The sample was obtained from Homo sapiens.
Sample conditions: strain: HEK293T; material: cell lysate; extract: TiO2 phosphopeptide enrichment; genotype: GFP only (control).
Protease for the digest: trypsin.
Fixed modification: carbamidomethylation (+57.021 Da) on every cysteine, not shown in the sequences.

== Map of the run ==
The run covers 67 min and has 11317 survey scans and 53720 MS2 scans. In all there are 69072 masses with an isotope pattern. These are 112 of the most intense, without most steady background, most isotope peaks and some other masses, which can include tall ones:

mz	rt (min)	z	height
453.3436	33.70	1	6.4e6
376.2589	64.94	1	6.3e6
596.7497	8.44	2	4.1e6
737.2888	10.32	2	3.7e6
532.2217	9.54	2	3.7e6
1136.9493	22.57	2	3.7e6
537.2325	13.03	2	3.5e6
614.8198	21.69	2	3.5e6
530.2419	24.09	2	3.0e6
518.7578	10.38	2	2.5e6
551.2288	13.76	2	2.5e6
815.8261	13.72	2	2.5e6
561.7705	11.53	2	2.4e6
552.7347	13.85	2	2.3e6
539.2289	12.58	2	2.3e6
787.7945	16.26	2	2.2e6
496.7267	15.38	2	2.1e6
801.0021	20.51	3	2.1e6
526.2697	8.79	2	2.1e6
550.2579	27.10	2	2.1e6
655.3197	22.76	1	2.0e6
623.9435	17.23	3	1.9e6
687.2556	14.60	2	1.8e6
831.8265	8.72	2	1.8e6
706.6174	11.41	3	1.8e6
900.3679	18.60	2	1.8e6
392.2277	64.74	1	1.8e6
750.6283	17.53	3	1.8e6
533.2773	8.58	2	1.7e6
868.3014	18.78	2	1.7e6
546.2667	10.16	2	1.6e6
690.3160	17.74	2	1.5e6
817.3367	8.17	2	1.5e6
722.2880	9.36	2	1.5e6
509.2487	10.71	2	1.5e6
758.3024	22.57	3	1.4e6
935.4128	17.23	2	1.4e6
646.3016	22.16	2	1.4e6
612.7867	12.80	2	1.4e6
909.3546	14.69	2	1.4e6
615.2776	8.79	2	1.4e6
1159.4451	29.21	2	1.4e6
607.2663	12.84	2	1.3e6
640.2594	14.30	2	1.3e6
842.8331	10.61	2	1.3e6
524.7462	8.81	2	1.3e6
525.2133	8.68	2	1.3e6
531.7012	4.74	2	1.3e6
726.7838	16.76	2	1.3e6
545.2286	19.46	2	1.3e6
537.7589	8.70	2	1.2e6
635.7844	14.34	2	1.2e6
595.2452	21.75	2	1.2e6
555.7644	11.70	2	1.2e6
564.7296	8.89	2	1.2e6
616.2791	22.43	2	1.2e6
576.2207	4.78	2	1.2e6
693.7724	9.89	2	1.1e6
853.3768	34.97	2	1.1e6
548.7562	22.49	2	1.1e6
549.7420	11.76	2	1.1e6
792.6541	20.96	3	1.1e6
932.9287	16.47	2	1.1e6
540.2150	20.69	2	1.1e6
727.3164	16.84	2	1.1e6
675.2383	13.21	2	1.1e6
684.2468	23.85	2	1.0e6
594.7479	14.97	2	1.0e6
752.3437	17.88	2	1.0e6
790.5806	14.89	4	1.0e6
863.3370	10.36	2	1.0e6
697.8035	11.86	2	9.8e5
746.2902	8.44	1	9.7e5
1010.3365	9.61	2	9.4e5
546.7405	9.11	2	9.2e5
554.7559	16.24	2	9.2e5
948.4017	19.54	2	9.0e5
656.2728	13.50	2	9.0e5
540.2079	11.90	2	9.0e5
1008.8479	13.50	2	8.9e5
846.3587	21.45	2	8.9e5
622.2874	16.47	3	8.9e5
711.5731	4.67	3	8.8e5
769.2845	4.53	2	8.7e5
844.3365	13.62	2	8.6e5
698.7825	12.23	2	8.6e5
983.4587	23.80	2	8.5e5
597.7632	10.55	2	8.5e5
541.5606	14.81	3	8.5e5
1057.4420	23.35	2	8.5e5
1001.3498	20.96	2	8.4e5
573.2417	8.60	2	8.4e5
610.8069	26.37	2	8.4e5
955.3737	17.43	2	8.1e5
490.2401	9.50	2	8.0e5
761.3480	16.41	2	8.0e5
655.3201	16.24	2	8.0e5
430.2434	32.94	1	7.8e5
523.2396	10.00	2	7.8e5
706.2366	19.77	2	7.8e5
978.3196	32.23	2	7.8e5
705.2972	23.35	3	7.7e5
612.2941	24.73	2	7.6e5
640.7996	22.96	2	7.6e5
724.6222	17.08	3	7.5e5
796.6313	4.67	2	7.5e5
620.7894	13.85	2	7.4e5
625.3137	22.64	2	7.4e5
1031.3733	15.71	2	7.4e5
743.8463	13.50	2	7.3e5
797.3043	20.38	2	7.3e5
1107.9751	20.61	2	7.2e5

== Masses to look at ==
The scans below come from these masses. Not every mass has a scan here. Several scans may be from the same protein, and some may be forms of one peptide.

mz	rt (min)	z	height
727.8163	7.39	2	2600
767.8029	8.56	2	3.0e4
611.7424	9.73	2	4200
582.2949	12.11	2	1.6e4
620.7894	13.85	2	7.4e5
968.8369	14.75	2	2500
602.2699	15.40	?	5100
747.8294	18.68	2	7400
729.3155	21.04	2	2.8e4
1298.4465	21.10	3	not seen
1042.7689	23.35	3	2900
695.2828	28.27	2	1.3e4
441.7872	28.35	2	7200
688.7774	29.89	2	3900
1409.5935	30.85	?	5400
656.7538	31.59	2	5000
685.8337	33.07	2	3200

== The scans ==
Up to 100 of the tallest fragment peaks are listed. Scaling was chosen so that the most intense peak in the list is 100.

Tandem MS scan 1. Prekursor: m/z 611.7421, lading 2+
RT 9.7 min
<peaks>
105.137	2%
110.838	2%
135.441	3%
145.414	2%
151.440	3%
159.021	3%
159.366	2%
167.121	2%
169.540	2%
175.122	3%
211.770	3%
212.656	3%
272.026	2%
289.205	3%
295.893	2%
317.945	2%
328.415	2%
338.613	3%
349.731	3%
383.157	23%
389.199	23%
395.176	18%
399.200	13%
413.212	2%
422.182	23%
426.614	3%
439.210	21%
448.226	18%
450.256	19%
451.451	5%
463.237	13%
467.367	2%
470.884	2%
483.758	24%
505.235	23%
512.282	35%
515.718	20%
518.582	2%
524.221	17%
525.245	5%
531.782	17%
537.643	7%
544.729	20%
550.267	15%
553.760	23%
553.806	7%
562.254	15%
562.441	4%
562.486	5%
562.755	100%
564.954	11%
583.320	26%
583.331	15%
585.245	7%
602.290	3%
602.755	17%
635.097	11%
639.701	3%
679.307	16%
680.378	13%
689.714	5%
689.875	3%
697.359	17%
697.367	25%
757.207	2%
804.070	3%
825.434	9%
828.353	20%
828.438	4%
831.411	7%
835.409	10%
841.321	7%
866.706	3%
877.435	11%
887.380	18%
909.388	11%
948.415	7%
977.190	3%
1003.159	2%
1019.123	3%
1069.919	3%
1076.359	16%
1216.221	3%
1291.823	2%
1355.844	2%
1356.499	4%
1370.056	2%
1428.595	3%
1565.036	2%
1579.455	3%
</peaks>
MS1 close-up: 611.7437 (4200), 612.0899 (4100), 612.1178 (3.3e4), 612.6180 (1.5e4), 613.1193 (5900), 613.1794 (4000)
First choice: DDS[+79.9663]QNAIDHK, 0.99
Peak assignments: 399.200 [y3] | 413.212 [y7^2] | 505.235 [y9-98^2] | 512.282 [y4] | 562.755 [precursor-98^2] | 583.320 [y5] | 697.359 [y6] | 825.434 [y7] | 841.321 [b8-98] | 1076.359 [b9]

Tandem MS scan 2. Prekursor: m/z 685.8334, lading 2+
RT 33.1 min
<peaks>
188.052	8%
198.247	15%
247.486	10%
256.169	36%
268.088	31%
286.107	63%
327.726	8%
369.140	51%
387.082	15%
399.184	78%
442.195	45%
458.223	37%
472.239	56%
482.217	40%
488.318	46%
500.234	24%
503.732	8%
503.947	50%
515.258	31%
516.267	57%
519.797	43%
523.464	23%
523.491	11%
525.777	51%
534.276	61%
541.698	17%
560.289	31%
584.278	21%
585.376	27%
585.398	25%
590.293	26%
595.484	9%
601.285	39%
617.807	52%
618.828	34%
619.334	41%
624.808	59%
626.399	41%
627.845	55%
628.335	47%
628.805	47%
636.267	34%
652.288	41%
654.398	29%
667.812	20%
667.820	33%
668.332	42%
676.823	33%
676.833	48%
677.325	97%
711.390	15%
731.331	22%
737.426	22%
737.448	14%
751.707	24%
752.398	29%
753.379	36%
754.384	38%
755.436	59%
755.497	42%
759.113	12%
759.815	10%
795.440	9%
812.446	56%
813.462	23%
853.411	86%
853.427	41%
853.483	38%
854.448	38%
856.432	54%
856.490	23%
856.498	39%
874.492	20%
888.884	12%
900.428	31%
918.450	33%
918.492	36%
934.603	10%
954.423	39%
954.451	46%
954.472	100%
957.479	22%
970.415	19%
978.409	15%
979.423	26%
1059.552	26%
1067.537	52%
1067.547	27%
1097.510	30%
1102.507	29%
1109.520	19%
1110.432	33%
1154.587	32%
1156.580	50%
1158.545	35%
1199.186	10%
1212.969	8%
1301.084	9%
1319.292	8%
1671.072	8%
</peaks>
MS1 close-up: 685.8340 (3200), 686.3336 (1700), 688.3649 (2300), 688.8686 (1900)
First choice: TDSLTTS[+79.9663]PILSR, 0.98
Peak assignments: 286.107 [b3-18] | 399.184 [b4-18] | 488.318 [y4] | 500.234 [b5-18] | 534.276 [y9^2] | 585.376 [y5] | 601.285 [b6-18] | 654.398 [y6-98] | 676.823 [precursor-18^2] | 677.325 [precursor-17^2] | 755.436 [y7-98] | 853.411 [y7] | 856.490 [y8-98] | 954.472 [y8] | 978.409 [b9-18] | 1067.547 [y9] | 1109.520 [b10] | 1154.587 [y10]

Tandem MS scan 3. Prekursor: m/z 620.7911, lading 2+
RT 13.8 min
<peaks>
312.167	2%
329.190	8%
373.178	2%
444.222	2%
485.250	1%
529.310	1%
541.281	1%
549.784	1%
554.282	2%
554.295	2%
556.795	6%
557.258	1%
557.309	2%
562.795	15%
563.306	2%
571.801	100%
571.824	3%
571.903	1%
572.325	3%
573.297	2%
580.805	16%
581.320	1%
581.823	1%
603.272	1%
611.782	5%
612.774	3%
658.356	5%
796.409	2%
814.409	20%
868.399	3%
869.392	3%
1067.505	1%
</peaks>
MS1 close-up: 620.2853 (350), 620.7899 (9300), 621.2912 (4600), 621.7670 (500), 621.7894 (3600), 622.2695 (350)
First choice: RTDALTSS[+79.9663]PGR, 0.80; else RTDALTS[+79.9663]SPGR, 0.20
The peaks do not settle the modification site.
Peak assignments, assuming the first: 312.167 [y3-17] | 329.190 [y3] | 373.178 [b3] | 444.222 [b4] | 485.250 [y5-98] | 529.310 [a5] | 557.309 [b5] | 571.801 [precursor-98^2] | 611.782 [precursor-18^2] | 658.356 [b6] | 814.409 [b8-98] | 868.399 [y8]

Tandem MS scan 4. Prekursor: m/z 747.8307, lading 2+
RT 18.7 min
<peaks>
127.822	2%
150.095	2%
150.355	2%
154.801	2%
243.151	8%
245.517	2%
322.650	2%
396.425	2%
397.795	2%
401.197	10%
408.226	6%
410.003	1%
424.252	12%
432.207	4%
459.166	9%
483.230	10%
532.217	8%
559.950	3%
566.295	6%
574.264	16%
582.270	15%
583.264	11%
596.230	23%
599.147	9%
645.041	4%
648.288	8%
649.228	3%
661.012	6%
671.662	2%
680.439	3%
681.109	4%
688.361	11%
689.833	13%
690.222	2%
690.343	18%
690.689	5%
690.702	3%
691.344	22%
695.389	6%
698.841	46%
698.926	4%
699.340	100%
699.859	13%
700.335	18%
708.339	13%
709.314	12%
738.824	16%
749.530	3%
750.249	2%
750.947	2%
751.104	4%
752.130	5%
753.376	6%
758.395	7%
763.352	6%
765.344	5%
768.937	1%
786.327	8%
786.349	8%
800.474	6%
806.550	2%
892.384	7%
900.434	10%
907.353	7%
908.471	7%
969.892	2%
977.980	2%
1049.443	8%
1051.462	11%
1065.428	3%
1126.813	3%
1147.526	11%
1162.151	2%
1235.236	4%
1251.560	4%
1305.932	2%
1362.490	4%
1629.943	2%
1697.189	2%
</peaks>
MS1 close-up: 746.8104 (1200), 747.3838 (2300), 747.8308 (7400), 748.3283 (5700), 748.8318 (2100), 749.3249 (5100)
First choice: AEEEHLS[+79.9663]SSGGLAK, 0.45; else AEEEHLSSS[+79.9663]GGLAK, 0.25; else AEEEHLSS[+79.9663]SGGLAK, 0.25
The peaks do not settle the modification site.
Peak assignments, assuming the first: 459.166 [b4] | 574.264 [y11-18^2] | 583.264 [y11^2] | 596.230 [b5] | 688.361 [y8-98] | 698.841 [precursor-98^2] | 709.314 [b6] | 738.824 [precursor-18^2]

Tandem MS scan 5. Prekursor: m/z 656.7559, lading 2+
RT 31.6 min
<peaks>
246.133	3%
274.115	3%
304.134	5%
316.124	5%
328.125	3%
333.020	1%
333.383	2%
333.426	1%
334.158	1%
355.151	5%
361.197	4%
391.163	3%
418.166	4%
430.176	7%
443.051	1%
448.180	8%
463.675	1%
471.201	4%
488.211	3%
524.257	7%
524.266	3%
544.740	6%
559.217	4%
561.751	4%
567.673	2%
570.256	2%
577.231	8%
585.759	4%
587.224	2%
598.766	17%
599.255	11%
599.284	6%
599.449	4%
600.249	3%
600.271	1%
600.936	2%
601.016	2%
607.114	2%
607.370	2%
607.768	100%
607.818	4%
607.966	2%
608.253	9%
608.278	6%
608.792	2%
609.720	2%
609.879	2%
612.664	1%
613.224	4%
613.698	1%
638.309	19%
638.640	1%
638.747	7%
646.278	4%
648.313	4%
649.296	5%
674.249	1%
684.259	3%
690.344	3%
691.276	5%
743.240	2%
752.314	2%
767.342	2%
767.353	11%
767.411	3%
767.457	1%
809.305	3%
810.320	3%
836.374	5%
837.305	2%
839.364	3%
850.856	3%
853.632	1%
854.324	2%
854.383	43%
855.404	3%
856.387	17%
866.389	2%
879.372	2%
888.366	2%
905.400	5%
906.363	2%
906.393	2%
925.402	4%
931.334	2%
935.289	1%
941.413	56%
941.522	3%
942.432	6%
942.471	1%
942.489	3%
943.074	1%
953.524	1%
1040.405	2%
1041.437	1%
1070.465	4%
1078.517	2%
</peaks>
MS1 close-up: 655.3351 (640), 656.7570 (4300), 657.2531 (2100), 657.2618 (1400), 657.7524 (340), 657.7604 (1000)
First choice: GS[+79.9663]FSSENYWR, 0.99
Peak assignments: 274.115 [b3-98] | 361.197 [y2] | 448.180 [b5-98] | 471.201 [y7^2] | 524.257 [y3] | 544.740 [y8^2] | 577.231 [b6-98] | 607.768 [precursor-98^2] | 638.309 [y4] | 691.276 [b7-98] | 767.342 [y5] | 836.374 [y6-18] | 854.324 [b8-98] | 854.383 [y6] | 935.289 [b8-17] | 941.413 [y7] | 1040.405 [b9-98] | 1070.465 [y8-18]

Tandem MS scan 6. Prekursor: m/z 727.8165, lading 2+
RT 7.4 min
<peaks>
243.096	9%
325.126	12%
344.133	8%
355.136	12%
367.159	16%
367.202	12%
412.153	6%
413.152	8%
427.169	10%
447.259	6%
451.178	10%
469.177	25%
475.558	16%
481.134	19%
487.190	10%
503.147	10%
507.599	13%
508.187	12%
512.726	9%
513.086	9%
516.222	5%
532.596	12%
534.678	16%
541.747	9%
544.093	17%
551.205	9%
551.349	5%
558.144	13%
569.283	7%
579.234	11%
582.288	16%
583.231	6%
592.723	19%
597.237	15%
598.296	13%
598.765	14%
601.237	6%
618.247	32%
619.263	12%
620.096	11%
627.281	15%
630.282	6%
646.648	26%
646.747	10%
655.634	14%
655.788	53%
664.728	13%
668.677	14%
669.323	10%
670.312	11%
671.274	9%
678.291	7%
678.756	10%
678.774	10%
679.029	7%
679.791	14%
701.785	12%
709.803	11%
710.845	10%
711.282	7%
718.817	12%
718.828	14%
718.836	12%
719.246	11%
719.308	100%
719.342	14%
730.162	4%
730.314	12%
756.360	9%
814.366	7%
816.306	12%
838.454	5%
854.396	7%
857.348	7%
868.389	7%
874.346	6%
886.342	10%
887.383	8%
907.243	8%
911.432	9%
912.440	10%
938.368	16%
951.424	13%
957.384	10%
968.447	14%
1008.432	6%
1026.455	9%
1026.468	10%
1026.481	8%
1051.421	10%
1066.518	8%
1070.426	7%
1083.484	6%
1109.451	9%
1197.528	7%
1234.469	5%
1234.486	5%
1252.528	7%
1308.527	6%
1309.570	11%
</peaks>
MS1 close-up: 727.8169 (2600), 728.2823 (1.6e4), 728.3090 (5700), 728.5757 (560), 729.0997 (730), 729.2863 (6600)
First choice: GSGGGGGGGGQGSTNYGK, 0.99
Peak assignments: 355.136 [b6-18] | 367.202 [y3] | 412.153 [b7-18] | 469.177 [b8-18] | 487.190 [b8] | 541.747 [y12^2] | 582.288 [y5] | 583.231 [b10-18] | 598.765 [y14^2] | 601.237 [b10] | 627.281 [y15^2] | 655.788 [y16^2] | 669.323 [y6] | 711.282 [b11-18] | 718.817 [precursor-18^2] | 719.308 [precursor-17^2] | 854.396 [y8] | 911.432 [y9] | 912.440 [y9+i] | 951.424 [y10-17] | 957.384 [b14-17] | 968.447 [y10] | 1008.432 [y11-17] | 1070.426 [b15-18] | 1234.469 [b16-17] | 1308.527 [b17]

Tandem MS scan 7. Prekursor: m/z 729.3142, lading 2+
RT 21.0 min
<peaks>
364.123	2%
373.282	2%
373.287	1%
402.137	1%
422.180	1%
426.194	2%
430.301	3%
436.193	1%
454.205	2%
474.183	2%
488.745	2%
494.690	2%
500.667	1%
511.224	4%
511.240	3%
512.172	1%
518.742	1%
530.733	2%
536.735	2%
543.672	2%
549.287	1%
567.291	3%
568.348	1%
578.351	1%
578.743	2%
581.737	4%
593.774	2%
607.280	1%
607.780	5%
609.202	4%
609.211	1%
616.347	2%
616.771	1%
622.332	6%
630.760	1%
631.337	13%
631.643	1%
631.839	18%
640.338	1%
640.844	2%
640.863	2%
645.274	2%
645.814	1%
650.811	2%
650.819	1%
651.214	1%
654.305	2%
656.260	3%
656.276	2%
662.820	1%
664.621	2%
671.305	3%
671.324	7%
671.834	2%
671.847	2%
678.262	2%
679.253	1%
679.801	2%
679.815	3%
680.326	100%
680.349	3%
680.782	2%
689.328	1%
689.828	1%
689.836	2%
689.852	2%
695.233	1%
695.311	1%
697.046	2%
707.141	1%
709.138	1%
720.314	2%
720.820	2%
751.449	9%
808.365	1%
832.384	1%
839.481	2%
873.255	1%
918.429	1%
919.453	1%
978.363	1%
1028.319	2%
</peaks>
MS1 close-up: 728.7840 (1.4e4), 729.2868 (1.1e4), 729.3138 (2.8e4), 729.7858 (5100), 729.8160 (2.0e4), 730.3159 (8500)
First choice: S[+79.9663]RESS[+79.9663]PSHGLLK, 0.80; else SRES[+79.9663]S[+79.9663]PSHGLLK, 0.10; else S[+79.9663]RES[+79.9663]SPSHGLLK, 0.10
The peaks do not settle the modification site.
Peak assignments, assuming the first: 373.282 [y3] | 430.301 [y4] | 607.280 [b11-98^2] | 609.202 [b5-98] | 645.814 [y11^2] | 656.260 [b11^2] | 680.326 [precursor-98^2] | 720.314 [precursor-18^2] | 720.820 [precursor-18^2+i] | 751.449 [y7] | 873.255 [b7-18] | 918.429 [y8] | 1028.319 [b8]

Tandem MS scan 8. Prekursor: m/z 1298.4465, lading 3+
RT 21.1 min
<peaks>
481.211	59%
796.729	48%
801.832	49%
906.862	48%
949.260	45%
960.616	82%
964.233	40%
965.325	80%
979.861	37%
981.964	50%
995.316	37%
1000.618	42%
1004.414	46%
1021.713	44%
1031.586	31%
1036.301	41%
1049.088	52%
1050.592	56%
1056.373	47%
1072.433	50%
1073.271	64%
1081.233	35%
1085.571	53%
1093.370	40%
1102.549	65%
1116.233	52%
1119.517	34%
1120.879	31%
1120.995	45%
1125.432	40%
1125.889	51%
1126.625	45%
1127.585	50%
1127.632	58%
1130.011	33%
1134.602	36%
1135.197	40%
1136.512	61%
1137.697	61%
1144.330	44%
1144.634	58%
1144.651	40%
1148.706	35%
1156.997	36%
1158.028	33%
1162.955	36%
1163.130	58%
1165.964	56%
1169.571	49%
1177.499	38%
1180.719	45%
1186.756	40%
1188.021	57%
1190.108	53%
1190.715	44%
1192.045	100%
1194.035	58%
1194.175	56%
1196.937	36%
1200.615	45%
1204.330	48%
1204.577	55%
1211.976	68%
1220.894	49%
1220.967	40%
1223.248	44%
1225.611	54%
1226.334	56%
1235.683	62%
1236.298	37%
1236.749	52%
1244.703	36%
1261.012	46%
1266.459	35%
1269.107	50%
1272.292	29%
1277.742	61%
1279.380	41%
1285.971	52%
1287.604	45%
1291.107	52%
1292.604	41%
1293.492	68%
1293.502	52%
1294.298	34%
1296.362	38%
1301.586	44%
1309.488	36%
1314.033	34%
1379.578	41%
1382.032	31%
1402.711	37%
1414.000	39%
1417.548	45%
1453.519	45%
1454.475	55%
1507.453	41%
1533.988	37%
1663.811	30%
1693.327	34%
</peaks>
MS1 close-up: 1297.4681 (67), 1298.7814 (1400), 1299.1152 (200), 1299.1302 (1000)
First choice: not identified

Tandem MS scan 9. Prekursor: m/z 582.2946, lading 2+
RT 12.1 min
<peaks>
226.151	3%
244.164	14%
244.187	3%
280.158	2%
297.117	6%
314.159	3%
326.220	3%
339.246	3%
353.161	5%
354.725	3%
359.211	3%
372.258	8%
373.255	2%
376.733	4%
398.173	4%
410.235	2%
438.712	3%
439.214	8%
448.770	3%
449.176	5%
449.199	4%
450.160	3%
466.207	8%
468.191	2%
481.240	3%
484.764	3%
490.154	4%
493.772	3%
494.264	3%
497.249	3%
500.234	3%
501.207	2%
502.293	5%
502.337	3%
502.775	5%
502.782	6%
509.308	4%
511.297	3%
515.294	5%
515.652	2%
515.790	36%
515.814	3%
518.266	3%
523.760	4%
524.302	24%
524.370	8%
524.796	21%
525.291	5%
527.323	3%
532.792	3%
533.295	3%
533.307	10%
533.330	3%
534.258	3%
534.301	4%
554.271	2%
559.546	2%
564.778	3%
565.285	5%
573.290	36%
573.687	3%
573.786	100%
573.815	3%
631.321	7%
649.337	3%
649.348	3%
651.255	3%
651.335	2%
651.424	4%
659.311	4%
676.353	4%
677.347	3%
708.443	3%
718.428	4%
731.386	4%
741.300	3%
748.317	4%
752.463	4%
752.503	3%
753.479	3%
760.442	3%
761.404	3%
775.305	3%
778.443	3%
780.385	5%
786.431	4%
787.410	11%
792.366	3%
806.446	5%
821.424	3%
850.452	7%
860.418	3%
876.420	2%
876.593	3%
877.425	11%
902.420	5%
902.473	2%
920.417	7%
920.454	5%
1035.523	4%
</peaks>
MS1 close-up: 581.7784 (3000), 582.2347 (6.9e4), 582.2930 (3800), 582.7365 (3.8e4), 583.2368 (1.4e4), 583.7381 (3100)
First choice: QGQTS[+79.9663]PIKPK, 0.95
Peak assignments: 244.164 [y2] | 297.117 [b3-17] | 372.258 [y3] | 376.733 [y7-98^2] | 398.173 [b4-17] | 481.240 [y8-17^2] | 500.234 [b9-18^2] | 518.266 [y9^2] | 533.307 [precursor-98^2] | 573.290 [precursor-18^2] | 573.786 [precursor-17^2] | 651.424 [y6-98] | 731.386 [y6-18] | 752.463 [y7-98] | 775.305 [b7-17] | 850.452 [y7] | 902.420 [b8-18] | 920.417 [b8] | 1035.523 [y9]

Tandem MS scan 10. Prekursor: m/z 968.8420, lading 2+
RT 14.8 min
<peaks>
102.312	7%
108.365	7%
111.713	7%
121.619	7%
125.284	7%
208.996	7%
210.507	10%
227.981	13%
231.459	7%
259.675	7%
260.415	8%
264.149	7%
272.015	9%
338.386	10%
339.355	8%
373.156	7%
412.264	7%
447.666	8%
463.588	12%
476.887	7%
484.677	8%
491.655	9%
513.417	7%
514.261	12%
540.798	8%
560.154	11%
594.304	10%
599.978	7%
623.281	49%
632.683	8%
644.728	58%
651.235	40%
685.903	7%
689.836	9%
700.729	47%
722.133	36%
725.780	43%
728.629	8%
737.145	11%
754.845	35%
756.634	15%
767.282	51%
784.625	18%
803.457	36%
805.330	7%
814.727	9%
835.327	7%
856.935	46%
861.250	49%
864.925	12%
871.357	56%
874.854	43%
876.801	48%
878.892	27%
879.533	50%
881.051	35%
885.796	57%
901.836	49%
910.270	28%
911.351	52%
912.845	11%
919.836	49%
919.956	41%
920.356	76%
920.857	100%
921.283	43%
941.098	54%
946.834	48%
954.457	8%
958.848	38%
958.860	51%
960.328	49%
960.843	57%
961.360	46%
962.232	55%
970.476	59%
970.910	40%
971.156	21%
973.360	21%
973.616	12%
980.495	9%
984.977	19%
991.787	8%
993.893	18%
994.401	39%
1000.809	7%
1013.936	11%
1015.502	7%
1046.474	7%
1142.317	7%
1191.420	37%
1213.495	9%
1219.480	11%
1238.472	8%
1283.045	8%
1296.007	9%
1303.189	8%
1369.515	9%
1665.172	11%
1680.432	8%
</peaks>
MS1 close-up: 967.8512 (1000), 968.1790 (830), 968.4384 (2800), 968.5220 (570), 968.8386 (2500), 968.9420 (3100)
First choice: no confident match

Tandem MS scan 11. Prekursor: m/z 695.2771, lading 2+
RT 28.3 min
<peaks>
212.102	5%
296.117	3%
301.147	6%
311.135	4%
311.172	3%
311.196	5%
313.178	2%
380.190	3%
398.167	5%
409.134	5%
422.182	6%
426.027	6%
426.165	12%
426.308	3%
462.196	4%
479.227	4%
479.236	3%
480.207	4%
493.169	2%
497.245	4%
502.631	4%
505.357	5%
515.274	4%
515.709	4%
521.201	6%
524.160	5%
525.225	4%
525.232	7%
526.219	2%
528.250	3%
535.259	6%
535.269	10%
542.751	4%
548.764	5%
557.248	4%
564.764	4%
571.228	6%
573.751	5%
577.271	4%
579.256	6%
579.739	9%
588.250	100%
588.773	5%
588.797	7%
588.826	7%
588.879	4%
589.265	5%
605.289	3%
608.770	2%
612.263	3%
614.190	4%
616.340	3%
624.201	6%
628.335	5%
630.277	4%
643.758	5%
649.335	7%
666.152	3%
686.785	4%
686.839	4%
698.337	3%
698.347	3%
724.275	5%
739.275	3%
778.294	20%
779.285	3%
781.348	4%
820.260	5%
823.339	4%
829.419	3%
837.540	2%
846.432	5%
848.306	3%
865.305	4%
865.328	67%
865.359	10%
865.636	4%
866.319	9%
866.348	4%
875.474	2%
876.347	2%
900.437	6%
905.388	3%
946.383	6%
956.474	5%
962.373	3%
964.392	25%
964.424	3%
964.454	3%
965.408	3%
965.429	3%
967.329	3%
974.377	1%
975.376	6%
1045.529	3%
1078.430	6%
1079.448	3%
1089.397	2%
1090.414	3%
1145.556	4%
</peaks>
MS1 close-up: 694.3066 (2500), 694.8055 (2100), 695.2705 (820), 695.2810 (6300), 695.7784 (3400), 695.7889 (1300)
First choice: unidentified

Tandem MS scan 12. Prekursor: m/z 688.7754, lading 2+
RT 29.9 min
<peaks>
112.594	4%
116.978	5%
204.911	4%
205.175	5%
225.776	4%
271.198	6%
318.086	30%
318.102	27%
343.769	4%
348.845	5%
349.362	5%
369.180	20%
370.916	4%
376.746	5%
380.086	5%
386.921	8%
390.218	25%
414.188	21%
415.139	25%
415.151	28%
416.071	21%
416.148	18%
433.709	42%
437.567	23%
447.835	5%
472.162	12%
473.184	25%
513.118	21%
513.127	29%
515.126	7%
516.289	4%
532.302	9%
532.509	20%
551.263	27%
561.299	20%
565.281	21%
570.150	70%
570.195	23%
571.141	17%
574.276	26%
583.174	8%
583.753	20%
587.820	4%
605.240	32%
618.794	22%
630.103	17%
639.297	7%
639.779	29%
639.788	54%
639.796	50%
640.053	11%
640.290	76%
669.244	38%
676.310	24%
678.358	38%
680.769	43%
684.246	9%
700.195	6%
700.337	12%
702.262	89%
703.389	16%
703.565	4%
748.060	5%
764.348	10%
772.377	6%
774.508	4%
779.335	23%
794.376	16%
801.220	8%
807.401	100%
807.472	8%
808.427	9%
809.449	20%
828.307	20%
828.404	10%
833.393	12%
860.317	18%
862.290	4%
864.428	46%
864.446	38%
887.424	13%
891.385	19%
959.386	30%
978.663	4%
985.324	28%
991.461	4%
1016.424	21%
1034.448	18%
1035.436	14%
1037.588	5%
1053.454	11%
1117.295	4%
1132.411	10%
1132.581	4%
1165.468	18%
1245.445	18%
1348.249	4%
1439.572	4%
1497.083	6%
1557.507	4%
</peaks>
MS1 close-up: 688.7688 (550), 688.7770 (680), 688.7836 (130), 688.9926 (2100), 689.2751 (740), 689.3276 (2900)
First choice: none found

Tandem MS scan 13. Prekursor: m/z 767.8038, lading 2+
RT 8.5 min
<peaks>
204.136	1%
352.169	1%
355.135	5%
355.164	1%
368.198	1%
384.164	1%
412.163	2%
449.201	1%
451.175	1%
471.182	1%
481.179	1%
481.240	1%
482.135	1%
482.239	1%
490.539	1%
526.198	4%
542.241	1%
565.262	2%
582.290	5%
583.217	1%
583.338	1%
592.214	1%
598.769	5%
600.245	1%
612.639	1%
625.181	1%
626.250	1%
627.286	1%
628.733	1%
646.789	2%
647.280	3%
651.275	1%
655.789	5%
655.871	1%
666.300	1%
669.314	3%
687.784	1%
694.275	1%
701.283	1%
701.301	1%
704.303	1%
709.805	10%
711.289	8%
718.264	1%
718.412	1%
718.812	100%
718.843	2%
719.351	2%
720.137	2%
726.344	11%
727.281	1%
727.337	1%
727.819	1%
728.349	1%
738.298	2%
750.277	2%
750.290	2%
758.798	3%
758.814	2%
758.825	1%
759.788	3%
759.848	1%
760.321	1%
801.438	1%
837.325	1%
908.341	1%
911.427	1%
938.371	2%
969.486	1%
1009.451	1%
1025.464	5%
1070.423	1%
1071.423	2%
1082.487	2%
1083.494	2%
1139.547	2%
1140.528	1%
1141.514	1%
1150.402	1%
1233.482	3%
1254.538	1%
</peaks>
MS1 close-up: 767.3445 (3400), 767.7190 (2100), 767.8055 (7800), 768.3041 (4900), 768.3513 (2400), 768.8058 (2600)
Relative to scan 6, this peptide measures about 79.97 Da heavier. Recurring here: that scan's y5, y6, y9, y14^2, y15^2 and y16^2.
First choice: GS[+79.9663]GGGGGGGGQGSTNYGK, 0.99
Peak assignments: 204.136 [y2] | 355.135 [b6-98] | 412.163 [b7-98] | 481.240 [y4] | 526.198 [b9-98] | 565.262 [y5-17] | 582.290 [y5] | 583.217 [b10-98] | 598.769 [y14^2] | 627.286 [y15^2] | 646.789 [y16-18^2] | 647.280 [y16-17^2] | 655.789 [y16^2] | 669.314 [y6] | 711.289 [b11-98] | 718.812 [precursor-98^2] | 726.344 [y7] | 758.798 [precursor-18^2] | 911.427 [y9] | 1025.464 [y11] | 1070.423 [b15-98] | 1071.423 [b15-98+i] | 1082.487 [y12] | 1150.402 [b15-18] | 1233.482 [b16-98]

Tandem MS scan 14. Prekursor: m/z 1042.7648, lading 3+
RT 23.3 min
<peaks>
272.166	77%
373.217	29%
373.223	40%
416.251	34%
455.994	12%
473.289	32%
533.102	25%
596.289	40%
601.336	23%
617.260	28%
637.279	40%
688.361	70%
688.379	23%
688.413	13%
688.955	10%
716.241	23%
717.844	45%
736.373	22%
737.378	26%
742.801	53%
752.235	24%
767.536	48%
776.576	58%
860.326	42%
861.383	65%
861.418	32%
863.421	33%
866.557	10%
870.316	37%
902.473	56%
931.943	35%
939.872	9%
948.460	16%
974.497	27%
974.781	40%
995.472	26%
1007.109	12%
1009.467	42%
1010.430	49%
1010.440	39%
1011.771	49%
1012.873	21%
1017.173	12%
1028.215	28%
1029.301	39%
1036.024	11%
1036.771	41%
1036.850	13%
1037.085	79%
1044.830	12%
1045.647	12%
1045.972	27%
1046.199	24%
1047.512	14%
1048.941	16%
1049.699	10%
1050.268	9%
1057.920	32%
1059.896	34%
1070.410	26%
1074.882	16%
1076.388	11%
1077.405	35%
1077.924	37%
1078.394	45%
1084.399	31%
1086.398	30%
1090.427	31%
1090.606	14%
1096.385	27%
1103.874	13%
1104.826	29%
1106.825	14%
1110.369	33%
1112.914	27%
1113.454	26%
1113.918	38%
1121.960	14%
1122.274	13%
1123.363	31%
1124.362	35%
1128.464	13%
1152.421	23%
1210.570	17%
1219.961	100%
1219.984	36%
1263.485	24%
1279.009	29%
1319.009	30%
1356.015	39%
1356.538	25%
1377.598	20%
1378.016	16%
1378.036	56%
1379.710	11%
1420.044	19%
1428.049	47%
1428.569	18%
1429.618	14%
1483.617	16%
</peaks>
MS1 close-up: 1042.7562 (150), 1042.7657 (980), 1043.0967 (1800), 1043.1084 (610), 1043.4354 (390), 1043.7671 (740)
First choice: KVTSPSSSSSSSSSDSES[+79.9663]DDEADVSEVTPR, 0.15; else KVTSPSSSSSS[+79.9663]SSSDSESDDEADVSEVTPR, 0.15; else KVTSPSSSSSSSSSDS[+79.9663]ESDDEADVSEVTPR, 0.15; else KVTSPSSSSSSS[+79.9663]SSDSESDDEADVSEVTPR, 0.10
The peaks do not settle the modification site.
Peak assignments, assuming the first: 272.166 [y2] | 373.217 [y3] | 416.251 [b4] | 596.289 [b13-18^2] | 601.336 [y5] | 688.361 [y6] | 861.418 [b9] | 902.473 [y8] | 948.460 [b10] | 1012.873 [b20^2] | 1036.771 [precursor-18^3] | 1037.085 [precursor-17^3] | 1077.405 [b21^2] | 1112.914 [b22^2] | 1219.961 [b24^2] | 1263.485 [b25^2] | 1279.009 [b26-98^2] | 1319.009 [b26-18^2] | 1356.015 [y26^2] | 1428.049 [b28^2]

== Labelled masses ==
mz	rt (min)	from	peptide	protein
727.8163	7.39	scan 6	GSGGGGGGGGQGSTNYGK	HNRNPAB
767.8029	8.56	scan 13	GS[+79.9663]GGGGGGGGQGSTNYGK	HNRNPAB
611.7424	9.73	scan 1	DDS[+79.9663]QNAIDHK	ATAD2
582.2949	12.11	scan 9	QGQTS[+79.9663]PIKPK	TANC2
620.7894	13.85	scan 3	RTDALTSS[+79.9663]PGR (site uncertain)	MCM2
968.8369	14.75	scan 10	unlabelled	-
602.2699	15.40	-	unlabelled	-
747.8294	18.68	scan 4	AEEEHLS[+79.9663]SSGGLAK (site uncertain)	ARHGAP29
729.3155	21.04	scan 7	S[+79.9663]RESS[+79.9663]PSHGLLK (site uncertain)	VCPIP1
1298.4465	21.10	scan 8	unlabelled	-
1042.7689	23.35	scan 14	KVTSPSSSSSSSSSDSES[+79.9663]DDEADVSEVTPR (only a guess)	NDUFV3, if the peptide is right
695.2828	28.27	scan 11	unlabelled	-
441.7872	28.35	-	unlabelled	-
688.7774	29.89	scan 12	unlabelled	-
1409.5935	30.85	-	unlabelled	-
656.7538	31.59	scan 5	GS[+79.9663]FSSENYWR	ALKBH5
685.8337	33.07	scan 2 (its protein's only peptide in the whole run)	TDSLTTS[+79.9663]PILSR	INTU (rests on one peptide)